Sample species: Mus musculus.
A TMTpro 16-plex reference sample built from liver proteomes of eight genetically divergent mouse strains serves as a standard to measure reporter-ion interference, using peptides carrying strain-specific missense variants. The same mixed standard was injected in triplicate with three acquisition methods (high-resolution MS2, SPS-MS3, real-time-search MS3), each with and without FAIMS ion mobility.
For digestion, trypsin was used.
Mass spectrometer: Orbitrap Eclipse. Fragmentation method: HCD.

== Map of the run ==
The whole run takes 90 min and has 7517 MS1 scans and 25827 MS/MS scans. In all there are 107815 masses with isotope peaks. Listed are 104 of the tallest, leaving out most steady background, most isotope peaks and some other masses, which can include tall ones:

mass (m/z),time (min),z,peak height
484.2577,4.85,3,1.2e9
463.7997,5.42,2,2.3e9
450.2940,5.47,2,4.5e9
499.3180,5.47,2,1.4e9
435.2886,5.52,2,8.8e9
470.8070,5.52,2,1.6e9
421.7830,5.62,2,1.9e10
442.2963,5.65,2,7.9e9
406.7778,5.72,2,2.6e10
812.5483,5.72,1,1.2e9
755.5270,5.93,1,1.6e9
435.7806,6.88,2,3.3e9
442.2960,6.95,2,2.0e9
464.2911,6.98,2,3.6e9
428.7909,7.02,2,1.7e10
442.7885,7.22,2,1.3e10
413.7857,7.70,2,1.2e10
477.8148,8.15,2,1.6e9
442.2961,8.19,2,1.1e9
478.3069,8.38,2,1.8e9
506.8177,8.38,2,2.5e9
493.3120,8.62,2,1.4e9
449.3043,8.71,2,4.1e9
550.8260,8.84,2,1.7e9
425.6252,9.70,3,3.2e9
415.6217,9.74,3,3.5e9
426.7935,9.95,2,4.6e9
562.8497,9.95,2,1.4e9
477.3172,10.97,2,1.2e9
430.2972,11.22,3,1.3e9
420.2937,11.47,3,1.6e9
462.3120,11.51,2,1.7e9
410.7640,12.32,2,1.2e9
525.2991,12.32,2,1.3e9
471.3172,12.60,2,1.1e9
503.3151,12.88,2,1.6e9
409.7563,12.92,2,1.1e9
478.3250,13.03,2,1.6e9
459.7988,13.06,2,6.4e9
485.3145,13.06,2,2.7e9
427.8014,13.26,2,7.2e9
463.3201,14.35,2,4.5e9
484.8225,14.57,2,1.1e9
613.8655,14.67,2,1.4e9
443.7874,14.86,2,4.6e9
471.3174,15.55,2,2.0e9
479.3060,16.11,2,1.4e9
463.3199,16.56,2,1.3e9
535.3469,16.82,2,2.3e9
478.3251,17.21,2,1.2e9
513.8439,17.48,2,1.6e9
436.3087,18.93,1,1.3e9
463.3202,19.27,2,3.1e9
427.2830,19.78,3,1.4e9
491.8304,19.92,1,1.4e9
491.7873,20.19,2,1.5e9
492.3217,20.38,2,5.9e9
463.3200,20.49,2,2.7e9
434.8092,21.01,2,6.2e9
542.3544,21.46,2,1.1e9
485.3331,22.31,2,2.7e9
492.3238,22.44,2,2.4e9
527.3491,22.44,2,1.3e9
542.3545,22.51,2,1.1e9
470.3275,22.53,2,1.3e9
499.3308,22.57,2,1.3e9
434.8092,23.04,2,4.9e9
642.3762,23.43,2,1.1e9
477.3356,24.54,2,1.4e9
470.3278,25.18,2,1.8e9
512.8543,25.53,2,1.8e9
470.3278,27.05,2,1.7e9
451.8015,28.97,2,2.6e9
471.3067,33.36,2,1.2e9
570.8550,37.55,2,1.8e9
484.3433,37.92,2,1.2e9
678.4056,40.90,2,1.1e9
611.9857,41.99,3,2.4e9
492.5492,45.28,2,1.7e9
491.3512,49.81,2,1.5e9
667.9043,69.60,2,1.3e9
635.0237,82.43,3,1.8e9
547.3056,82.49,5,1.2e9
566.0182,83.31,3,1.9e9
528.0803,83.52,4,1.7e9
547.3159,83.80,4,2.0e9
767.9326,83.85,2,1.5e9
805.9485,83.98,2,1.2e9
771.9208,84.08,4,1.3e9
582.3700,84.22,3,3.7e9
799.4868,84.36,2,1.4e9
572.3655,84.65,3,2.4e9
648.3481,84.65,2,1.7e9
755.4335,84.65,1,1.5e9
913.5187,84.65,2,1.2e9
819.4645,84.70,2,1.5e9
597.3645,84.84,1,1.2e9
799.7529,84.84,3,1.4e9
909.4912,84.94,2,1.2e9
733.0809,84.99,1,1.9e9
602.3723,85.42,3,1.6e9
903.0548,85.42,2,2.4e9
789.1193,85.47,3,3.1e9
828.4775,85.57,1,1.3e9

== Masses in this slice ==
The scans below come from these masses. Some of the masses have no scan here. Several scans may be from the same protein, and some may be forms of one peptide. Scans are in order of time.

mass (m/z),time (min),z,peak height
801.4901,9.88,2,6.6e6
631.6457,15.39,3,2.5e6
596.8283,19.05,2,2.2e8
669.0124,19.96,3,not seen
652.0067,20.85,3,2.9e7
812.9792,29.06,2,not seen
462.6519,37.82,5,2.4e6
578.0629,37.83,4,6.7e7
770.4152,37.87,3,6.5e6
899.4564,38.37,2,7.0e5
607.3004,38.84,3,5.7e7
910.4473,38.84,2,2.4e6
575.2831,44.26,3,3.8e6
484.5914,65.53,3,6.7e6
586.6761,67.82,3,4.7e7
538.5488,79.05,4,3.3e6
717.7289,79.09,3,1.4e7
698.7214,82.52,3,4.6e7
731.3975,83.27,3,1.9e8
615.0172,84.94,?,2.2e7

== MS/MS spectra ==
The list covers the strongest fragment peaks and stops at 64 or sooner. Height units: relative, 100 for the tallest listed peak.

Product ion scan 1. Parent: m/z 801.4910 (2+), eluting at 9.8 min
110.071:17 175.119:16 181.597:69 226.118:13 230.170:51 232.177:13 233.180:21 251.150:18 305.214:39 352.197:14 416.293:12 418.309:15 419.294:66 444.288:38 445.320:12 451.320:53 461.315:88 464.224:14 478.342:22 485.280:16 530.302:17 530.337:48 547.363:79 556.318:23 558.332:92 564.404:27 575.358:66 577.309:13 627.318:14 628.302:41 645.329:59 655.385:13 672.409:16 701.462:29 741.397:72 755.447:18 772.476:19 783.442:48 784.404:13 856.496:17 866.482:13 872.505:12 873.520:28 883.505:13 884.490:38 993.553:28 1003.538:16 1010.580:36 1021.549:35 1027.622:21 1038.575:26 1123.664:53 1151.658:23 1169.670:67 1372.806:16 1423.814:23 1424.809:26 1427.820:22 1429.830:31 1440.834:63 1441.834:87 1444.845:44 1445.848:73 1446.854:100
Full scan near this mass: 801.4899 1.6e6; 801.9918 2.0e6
Assignments: 110.071 [imm(H)], 305.214 [tag ion], 352.197 [internal-THL], 451.320 [y1], 461.315 [b1], 464.224 [internal-PQTH], 547.363 [a2], 558.332 [b2-17], 564.404 [y2], 575.358 [b2], 577.309 [internal-PQTHL], 655.385 [b3-17], 672.409 [b3], 701.462 [y3], 783.442 [b4-17], 883.505 [b5-18], 884.490 [b5-17], 1010.580 [a6], 1021.549 [b6-17], 1027.622 [y6], 1038.575 [b6], 1123.664 [a7], 1151.658 [b7]
Candidates: {"[TMTpro]-RNPQTHLK[TMTpro]": "confident"}
Protein: Catalase (Cat, P24270)

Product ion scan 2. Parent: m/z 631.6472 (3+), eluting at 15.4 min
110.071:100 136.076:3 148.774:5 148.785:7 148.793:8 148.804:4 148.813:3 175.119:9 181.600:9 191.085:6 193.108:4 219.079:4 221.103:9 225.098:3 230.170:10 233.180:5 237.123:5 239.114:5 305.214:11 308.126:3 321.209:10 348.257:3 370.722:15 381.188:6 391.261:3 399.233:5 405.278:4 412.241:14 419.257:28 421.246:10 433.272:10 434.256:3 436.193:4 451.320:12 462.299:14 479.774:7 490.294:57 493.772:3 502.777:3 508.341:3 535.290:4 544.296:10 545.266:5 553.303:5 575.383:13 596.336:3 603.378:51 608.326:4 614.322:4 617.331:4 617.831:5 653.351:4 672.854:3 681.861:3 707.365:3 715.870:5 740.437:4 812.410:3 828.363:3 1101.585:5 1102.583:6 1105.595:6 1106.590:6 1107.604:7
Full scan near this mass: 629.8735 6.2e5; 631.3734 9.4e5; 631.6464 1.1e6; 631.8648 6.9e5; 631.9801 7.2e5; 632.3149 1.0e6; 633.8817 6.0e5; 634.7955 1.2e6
Assignments: 110.071 [imm(H)], 136.076 [imm(Y)], 191.085 [internal-M[Oxidation]A-28], 219.079 [internal-M[Oxidation]A], 221.103 [internal-HT-18], 225.098 [internal-SH], 239.114 [internal-HT], 305.214 [tag ion], 308.126 [y3], 370.722 [b4^2], 381.188 [y4-64], 391.261 [a1], 412.241 [b5-18^2], 419.257 [b1], 421.246 [b5^2], 436.193 [y9-18^2], 462.299 [a2], 490.294 [b2], 493.772 [b6-18^2], 502.777 [b6^2], 544.296 [b7-18^2], 553.303 [b7^2], 575.383 [a3], 603.378 [b3], 608.326 [b8-18^2], 617.331 [b8^2], 617.831 [b8^2 iso1], 715.870 [b11-18^2], 740.437 [b4], 1105.595 [b7], 1106.590 [b7 iso1]
Candidates: {"[TMTpro]-NAIHTYTQAGSHM[Oxidation]AA": "confident"}
Protein: Catalase (Cat, P24270)

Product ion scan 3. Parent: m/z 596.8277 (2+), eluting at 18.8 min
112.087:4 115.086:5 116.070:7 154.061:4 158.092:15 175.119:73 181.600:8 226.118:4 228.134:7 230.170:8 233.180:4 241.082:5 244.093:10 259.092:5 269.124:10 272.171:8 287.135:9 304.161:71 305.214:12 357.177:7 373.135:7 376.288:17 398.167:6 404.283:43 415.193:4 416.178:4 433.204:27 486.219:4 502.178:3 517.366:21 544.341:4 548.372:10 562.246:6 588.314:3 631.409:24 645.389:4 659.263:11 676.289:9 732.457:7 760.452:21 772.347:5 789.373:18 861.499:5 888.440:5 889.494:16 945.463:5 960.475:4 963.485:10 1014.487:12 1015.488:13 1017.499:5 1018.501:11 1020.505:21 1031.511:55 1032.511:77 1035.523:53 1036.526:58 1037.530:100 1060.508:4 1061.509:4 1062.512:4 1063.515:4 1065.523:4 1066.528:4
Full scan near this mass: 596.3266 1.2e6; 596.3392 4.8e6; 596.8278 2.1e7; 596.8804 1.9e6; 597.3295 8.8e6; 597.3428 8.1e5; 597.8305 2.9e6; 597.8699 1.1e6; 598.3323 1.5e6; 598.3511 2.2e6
Assignments: 112.087 [imm(R-17)], 158.092 [y1-17], 175.119 [y1], 287.135 [y2-17], 304.161 [y2], 305.214 [tag ion], 357.177 [internal-LNE], 373.135 [internal-NEE], 376.288 [a1], 404.283 [b1], 415.193 [y3-18], 416.178 [y3-17], 433.204 [y3], 486.219 [internal-LNEE], 502.178 [internal-NEEE], 517.366 [b2], 562.246 [y4], 588.314 [precursor-17^2], 631.409 [b3], 659.263 [y5-17], 676.289 [y5], 732.457 [a4], 760.452 [b4], 772.347 [y6-17], 789.373 [y6], 861.499 [a5], 889.494 [b5]
Candidates: {"[TMTpro]-VLNEEER": "confident"}
Protein: Catalase (Cat, P24270)

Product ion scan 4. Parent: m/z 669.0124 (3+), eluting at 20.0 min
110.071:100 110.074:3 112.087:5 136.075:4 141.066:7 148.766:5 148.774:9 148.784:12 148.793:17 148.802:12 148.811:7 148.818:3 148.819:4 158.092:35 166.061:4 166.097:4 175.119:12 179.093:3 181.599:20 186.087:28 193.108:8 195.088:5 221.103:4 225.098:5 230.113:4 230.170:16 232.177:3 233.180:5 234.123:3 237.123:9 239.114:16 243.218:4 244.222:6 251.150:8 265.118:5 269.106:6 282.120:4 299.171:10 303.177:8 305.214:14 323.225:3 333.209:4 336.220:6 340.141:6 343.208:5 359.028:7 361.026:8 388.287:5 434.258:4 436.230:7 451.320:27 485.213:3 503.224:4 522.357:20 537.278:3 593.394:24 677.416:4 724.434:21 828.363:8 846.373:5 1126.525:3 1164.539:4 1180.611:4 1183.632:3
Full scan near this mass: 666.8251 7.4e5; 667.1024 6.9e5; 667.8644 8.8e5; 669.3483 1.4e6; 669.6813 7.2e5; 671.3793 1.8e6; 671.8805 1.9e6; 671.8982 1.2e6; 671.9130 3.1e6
Assignments: 110.071 [imm(H)], 136.075 [imm(Y)], 158.092 [a2], 186.087 [b2], 221.103 [internal-HT-18], 225.098 [internal-SH], 230.113 [internal-TQ], 237.123 [internal-TY-28], 239.114 [internal-HT], 251.150 [internal-IH], 265.118 [internal-TY], 269.106 [internal-HM], 282.120 [internal-GSH], 299.171 [b3], 305.214 [tag ion], 340.141 [internal-HMA], 436.230 [b4], 451.320 [y1], 503.224 [internal-HTYT], 522.357 [y2], 537.278 [b5], 593.394 [y3], 724.434 [y4], 1126.525 [b11-18]
Candidates: {"NAIHTYTQAGSHMAAK[TMTpro]": "confident"}
Protein: Catalase (Cat, P24270)

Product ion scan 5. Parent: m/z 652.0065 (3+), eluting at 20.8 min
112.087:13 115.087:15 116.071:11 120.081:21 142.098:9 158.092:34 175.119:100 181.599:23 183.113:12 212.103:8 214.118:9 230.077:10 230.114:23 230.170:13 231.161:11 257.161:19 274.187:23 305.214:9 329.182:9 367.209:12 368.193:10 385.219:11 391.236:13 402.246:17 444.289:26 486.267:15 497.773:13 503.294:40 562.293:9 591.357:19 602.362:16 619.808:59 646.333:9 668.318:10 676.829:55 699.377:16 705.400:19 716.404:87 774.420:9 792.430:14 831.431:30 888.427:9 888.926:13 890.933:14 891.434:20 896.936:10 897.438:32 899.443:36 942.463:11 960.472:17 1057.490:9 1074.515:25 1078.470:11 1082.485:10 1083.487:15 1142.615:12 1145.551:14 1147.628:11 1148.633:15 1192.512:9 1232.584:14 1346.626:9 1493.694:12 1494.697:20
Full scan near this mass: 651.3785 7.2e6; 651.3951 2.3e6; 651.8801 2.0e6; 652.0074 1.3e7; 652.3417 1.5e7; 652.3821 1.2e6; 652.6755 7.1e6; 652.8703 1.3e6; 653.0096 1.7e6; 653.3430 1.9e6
Assignments: 112.087 [imm(R-17)], 120.081 [imm(F)], 158.092 [y1-17], 175.119 [y1], 212.103 [internal-TQ-18], 214.118 [internal-NV], 230.077 [internal-DN], 230.114 [internal-TQ], 231.161 [b1^2], 257.161 [y2-17], 274.187 [y2], 305.214 [tag ion], 329.182 [internal-VTQ], 385.219 [y3-17], 402.246 [y3], 486.267 [y4-17], 497.773 [b6^2], 503.294 [y4], 562.293 [b7^2], 591.357 [b2-17], 602.362 [y5], 619.808 [b8^2], 646.333 [precursor-17^3], 668.318 [b9-17^2], 676.829 [b9^2], 699.377 [y6-17], 705.400 [b3-17], 716.404 [y6], 792.430 [b4-17], 831.431 [y7], 942.463 [y8-18], 960.472 [y8], 1057.490 [y9-17], 1074.515 [y9], 1145.551 [y10], 1232.584 [y11], 1346.626 [y12], 1493.694 [y13], 1494.697 [y13 iso1]
Candidates: {"[TMTpro]-RFNSANEDNVTQVR": "confident"}
Protein: Catalase (Cat, P24270)

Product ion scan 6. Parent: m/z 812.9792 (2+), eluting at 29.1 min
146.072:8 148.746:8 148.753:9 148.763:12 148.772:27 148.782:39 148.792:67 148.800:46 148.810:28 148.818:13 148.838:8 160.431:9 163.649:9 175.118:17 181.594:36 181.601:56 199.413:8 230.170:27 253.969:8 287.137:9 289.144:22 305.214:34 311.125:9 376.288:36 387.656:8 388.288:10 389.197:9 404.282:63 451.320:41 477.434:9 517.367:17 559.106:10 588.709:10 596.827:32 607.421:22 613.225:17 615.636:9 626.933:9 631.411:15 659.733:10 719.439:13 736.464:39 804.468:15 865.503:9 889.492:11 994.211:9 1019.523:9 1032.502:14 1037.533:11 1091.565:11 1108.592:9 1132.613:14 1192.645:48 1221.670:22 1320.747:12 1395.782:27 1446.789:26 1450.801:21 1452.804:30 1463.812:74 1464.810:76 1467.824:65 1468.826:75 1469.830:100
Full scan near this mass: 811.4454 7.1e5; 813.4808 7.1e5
Compared with scan 3, the neutral mass is about 432.30 Da heavier. Recurring here: scan 3's b1, b2, b3 and b5. Shifted by that mass: that scan's y1 to 607.421 (y2 here), y2 to 736.464 (y3 here), y3 to 865.503 (y4 here), y5 to 1108.592 (y6 here), y6 to 1221.670 (y7 here).
Assignments: 305.214 [tag ion], 376.288 [a1], 404.282 [b1], 451.320 [y1], 517.367 [b2], 607.421 [y2], 631.411 [b3], 719.439 [y3-17], 736.464 [y3], 804.468 [precursor-17^2], 865.503 [y4], 889.492 [b5], 1091.565 [y6-17], 1108.592 [y6], 1221.670 [y7]
Candidates: {"[TMTpro]-VLNEEERK[TMTpro]": "confident"}
Protein: Catalase (Cat, P24270)

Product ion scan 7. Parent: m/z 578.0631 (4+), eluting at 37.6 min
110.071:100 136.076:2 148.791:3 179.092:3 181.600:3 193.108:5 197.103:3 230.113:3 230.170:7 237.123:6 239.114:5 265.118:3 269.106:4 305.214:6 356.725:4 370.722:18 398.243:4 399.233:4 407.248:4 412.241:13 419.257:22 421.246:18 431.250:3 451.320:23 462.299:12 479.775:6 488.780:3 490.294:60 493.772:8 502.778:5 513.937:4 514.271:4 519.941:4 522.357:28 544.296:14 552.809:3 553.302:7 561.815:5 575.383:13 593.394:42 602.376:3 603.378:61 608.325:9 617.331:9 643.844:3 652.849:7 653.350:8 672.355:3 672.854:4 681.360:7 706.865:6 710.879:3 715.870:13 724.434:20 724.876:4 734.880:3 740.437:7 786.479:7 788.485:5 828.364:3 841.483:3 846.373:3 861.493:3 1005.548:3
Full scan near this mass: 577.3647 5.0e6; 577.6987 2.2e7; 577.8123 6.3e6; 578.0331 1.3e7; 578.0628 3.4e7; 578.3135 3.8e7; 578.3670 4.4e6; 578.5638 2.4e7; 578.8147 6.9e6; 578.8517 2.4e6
Compared with scan 4, this peptide measures about 304.21 Da heavier. Recurring here: that scan's y1, y2, y3 and y4. Shifted by that mass: that scan's b2 to 490.294, b3 to 603.378, b4 to 740.437, b5 to 841.483.
Assignments: 110.071 [imm(H)], 136.076 [imm(Y)], 230.113 [internal-TQ], 237.123 [internal-TY-28], 239.114 [internal-HT], 265.118 [internal-TY], 269.106 [internal-HM], 305.214 [tag ion], 370.722 [b4^2], 412.241 [b5-18^2], 419.257 [b1], 421.246 [b5^2], 431.250 [y5^2], 451.320 [y1], 462.299 [a2], 490.294 [b2], 493.772 [b6-18^2], 502.778 [b6^2], 522.357 [y2], 544.296 [b7-18^2], 553.302 [b7^2], 575.383 [a3], 593.394 [y3], 603.378 [b3], 608.325 [b8-18^2], 617.331 [b8^2], 643.844 [b9-18^2], 652.849 [b9^2], 653.350 [y10^2], 672.355 [b10-18^2], 672.854 [b10-18^2 iso1], 681.360 [b10^2], 715.870 [b11-18^2], 724.434 [y4], 724.876 [b11^2], 734.880 [y11^2], 740.437 [b4], 841.483 [b5], 861.493 [y5], 1005.548 [y7]
Candidates: {"[TMTpro]-NAIHTYTQAGSHMAAK[TMTpro]": "confident"}
Protein: Catalase (Cat, P24270)

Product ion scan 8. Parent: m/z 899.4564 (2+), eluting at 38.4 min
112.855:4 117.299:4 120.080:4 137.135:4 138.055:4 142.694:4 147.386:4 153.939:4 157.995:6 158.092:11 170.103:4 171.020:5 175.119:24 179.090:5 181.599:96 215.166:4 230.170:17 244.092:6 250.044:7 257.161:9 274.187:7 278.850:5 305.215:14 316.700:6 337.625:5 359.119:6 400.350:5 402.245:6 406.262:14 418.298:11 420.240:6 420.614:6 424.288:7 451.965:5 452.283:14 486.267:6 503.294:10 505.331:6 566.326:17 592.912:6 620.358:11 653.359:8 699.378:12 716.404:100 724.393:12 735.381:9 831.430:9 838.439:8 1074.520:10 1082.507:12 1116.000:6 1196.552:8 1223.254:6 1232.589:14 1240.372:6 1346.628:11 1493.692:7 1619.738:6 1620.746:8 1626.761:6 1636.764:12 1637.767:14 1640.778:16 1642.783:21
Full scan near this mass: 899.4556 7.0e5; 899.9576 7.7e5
Relative to scan 5, this peptide measures about 156.10 Da lighter. The peaks in common include scan 5's y2, y3, y4, y6, y7, y9, y11 and y12.
Assignments: 120.080 [imm(F)], 158.092 [y1-17], 175.119 [y1], 244.092 [internal-NE], 257.161 [y2-17], 274.187 [y2], 305.215 [tag ion], 359.119 [internal-NED], 402.245 [y3], 424.288 [a1], 452.283 [b1], 486.267 [y4-17], 503.294 [y4], 566.326 [b2], 653.359 [b3], 699.378 [y6-17], 716.404 [y6], 724.393 [b4], 831.430 [y7], 838.439 [b5], 1074.520 [y9], 1082.507 [b7], 1196.552 [b8], 1232.589 [y11], 1346.628 [y12]
Candidates: {"[TMTpro]-FNSANEDNVTQVR": "confident"}
Protein: Catalase (Cat, P24270)

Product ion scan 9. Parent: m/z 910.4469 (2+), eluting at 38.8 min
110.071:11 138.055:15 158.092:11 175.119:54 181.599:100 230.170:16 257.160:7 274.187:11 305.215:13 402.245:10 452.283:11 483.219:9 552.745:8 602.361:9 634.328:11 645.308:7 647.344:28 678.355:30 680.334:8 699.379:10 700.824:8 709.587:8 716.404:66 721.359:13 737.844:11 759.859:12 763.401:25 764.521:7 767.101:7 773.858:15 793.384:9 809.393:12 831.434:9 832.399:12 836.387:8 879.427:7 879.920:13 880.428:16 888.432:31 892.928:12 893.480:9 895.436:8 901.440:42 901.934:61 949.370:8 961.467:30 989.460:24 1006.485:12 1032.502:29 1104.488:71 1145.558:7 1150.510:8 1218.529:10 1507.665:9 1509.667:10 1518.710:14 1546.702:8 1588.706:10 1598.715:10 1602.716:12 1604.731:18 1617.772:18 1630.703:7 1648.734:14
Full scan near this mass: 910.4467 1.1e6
Against scan 8, the neutral mass is about 21.98 Da heavier. The peaks in common include that scan's b1, y1, y2, y3, y6 and y7. Moved by the same mass: scan 8's b7 to 1104.488, b8 to 1218.529.
Assignments: 158.092 [y1-17], 175.119 [y1], 257.160 [y2-17], 274.187 [y2], 305.215 [tag ion], 402.245 [y3], 452.283 [b1], 483.219 [y8-17^2], 602.361 [y5], 699.379 [y6-17], 716.404 [y6], 831.434 [y7], 901.440 [precursor-18^2], 901.934 [precursor-17^2], 961.467 [a6], 989.460 [b6], 1104.488 [b7], 1150.510 [y10-17], 1218.529 [b8], 1518.710 [a11], 1546.702 [b11]
Candidates: {"[TMTpro]-FNSANEDNVTQVR plus a sodium ion in place of a proton (+21.982 Da), site not determined": "probable"}
Protein: Catalase (Cat, P24270)

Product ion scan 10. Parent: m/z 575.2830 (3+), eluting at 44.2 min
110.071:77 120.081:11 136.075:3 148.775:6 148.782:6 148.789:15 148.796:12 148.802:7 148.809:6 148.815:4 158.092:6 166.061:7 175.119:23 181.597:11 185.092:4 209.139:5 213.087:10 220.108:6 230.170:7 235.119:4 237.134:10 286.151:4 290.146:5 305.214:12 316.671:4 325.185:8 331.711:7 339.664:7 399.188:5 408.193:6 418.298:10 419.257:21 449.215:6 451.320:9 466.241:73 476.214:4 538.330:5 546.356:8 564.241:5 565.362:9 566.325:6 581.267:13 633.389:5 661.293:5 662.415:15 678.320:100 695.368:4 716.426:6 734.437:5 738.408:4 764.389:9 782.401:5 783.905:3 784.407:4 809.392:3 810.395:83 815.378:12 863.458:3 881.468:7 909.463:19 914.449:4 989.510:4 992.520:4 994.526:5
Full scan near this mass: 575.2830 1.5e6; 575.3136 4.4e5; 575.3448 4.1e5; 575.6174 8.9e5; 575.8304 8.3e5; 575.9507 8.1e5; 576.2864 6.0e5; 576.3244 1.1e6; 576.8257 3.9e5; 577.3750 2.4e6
Assignments: 110.071 [imm(H)], 120.081 [imm(F)], 136.075 [imm(Y)], 158.092 [y1-17], 175.119 [y1], 185.092 [internal-PD-28], 209.139 [internal-VH-28], 213.087 [internal-PD], 235.119 [internal-HP], 237.134 [internal-VH], 286.151 [y3-17], 305.214 [tag ion], 339.664 [y6^2], 399.188 [y7-18^2], 408.193 [y7^2], 419.257 [b1], 449.215 [y4-17], 466.241 [y4], 538.330 [a2], 564.241 [y5-17], 566.325 [b2], 581.267 [y5], 661.293 [y6-17], 678.320 [y6], 695.368 [b3], 782.401 [a4], 810.395 [b4], 815.378 [y7], 881.468 [a5], 909.463 [b5], 914.449 [y8]
Candidates: {"[TMTpro]-NFT[Formyl]DVHPDYGAR": "probable"}
Protein: Catalase (Cat, P24270)

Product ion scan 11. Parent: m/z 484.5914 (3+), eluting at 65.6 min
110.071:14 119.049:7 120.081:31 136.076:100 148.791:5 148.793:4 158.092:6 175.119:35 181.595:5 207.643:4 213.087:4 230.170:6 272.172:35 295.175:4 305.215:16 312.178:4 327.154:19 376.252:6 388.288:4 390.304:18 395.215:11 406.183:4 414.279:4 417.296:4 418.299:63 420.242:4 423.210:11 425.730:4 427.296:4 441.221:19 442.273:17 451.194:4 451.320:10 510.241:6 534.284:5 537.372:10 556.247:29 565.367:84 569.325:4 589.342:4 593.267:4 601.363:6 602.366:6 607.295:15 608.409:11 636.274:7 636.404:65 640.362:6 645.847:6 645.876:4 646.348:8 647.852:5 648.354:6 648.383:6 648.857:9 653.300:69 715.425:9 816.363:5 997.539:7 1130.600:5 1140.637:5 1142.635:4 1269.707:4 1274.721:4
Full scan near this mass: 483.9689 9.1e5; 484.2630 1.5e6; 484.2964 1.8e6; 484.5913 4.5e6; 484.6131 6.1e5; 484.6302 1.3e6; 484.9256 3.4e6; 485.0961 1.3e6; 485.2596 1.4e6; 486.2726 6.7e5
Assignments: 110.071 [imm(H)], 120.081 [imm(F)], 136.076 [imm(Y)], 158.092 [y1-17], 175.119 [y1], 213.087 [internal-PD], 305.215 [tag ion], 312.178 [y2], 327.154 [y5^2], 390.304 [a1], 418.299 [b1], 423.210 [y3-18], 441.221 [y3], 537.372 [a2], 556.247 [y4], 565.367 [b2], 608.409 [a3], 636.274 [y5-17], 636.404 [b3], 653.300 [y5], 816.363 [y6]
Candidates: {"[TMTpro]-LFAYPDT[Formyl]HR": "probable"}
Protein: Catalase (Cat, P24270)

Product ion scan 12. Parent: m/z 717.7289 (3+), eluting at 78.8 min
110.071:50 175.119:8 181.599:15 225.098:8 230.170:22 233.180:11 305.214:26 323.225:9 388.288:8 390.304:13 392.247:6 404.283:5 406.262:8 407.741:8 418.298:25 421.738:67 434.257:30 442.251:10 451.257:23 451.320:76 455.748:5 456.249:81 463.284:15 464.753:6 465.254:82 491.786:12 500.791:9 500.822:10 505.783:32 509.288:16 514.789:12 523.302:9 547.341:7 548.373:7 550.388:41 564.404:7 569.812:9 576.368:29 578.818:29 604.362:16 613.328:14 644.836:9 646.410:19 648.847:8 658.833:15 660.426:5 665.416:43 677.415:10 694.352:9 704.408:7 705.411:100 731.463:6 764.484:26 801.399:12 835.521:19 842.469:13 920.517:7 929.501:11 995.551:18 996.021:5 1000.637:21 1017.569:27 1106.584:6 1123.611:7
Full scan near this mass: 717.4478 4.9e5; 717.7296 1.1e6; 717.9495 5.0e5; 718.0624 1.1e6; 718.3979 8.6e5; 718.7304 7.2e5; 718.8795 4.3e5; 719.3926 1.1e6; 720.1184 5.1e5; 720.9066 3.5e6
Assignments: 110.071 [imm(H)], 225.098 [internal-HS], 305.214 [tag ion], 392.247 [b1], 421.738 [b5^2], 451.320 [y1], 456.249 [b6-18^2], 463.284 [b2], 465.254 [b6^2], 505.783 [b7-18^2], 514.789 [b7^2], 548.373 [a3], 550.388 [y2], 569.812 [b8-18^2], 576.368 [b3], 578.818 [b8^2], 658.833 [b9^2], 665.416 [y3], 677.415 [a4], 694.352 [b10^2], 705.411 [b4], 764.484 [y4], 801.399 [b12^2], 835.521 [y5], 842.469 [b5], 929.501 [b6], 995.551 [y6], 1106.584 [y7-17], 1123.611 [y7]
Candidates: {"[TMTpro]-SALEHSVQC[Carbamidomethyl]AVDVK[TMTpro]": "confident"}
Protein: Catalase (Cat, P24270)

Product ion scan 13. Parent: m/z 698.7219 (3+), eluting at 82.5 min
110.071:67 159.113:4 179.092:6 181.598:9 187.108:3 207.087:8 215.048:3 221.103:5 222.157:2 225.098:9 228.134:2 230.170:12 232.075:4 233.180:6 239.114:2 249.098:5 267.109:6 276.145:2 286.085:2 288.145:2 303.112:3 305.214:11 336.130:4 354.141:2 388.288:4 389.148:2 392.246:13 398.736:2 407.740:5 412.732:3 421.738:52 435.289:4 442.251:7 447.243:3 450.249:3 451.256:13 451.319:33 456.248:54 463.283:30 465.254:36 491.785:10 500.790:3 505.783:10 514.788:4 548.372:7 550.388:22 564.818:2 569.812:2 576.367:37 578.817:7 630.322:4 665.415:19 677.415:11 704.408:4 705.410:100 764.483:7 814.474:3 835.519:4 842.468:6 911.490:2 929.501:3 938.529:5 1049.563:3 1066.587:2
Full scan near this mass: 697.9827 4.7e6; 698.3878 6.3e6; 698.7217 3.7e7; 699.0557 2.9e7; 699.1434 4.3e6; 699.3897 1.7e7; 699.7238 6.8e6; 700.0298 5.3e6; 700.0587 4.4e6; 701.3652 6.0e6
Against scan 12, the neutral mass is about 57.02 Da lighter. Recurring here: scan 12's b6^2, b7^2, b8^2, y1, y2, y3, y4 and y5. Moved by the same mass, divided by the ion's charge: scan 12's b9^2 to 630.322, y6 to 938.529, y7 to 1066.587.
Assignments: 110.071 [imm(H)], 159.113 [internal-SV-28], 187.108 [internal-SV], 207.087 [internal-HS-18], 225.098 [internal-HS], 228.134 [internal-VQ], 232.075 [internal-QC], 239.114 [internal-EH-28], 249.098 [internal-EH-18], 267.109 [internal-EH], 303.112 [internal-QCA], 305.214 [tag ion], 336.130 [internal-EHS-18], 354.141 [internal-EHS], 389.148 [internal-CAVD], 392.246 [b1], 412.732 [b5-18^2], 421.738 [b5^2], 435.289 [a2], 451.319 [y1], 456.248 [b6-18^2], 463.283 [b2], 465.254 [b6^2], 505.783 [b7-18^2], 514.788 [b7^2], 548.372 [a3], 550.388 [y2], 569.812 [b8-18^2], 576.367 [b3], 578.817 [b8^2], 630.322 [b9^2], 665.415 [y3], 677.415 [a4], 705.410 [b4], 764.483 [y4], 814.474 [a5], 835.519 [y5], 842.468 [b5], 911.490 [b6-18], 929.501 [b6], 938.529 [y6], 1049.563 [y7-17], 1066.587 [y7]
Candidates: {"[TMTpro]-SALEHSVQCAVDVK[TMTpro]": "confident"}
Protein: Catalase (Cat, P24270)

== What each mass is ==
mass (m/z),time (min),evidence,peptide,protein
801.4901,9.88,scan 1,[TMTpro]-RNPQTHLK[TMTpro],Cat
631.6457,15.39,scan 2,[TMTpro]-NAIHTYTQAGSHM[Oxidation]AA,Cat
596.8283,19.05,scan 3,[TMTpro]-VLNEEER,Cat
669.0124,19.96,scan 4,NAIHTYTQAGSHMAAK[TMTpro],Cat
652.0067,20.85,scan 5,[TMTpro]-RFNSANEDNVTQVR,Cat
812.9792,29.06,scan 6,[TMTpro]-VLNEEERK[TMTpro],Cat
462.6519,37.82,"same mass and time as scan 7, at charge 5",[TMTpro]-NAIHTYTQAGSHMAAK[TMTpro],Cat
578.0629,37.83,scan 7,[TMTpro]-NAIHTYTQAGSHMAAK[TMTpro],Cat
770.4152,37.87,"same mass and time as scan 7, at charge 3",[TMTpro]-NAIHTYTQAGSHMAAK[TMTpro],Cat
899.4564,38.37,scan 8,[TMTpro]-FNSANEDNVTQVR,Cat
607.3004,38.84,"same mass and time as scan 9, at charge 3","[TMTpro]-FNSANEDNVTQVR plus a sodium ion in place of a proton (+21.982 Da), site not determined",Cat
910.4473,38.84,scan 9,[TMTpro]-FNSANEDNVTQVR + a sodium ion in place of a proton (+21.982 Da) (site open),Cat
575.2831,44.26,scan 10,[TMTpro]-NFT[Formyl]DVHPDYGAR,Cat
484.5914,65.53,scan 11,[TMTpro]-LFAYPDT[Formyl]HR,Cat
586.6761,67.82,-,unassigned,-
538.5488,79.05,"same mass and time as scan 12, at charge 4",[TMTpro]-SALEHSVQC[Carbamidomethyl]AVDVK[TMTpro],Cat
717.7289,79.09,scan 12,[TMTpro]-SALEHSVQC[Carbamidomethyl]AVDVK[TMTpro],Cat
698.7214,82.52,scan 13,[TMTpro]-SALEHSVQCAVDVK[TMTpro],Cat
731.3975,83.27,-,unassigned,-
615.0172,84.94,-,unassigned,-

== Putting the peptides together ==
- Scans 1, 2, 3, 4, 5, 6, 7, 8, 9, 10, 11, 12 and 13: 10 peptides of Catalase (Cat, P24270). These scans cover residues 170-177, 355-363, 417-444, 450-457, 481-492 and 507-522 of its 527 residues.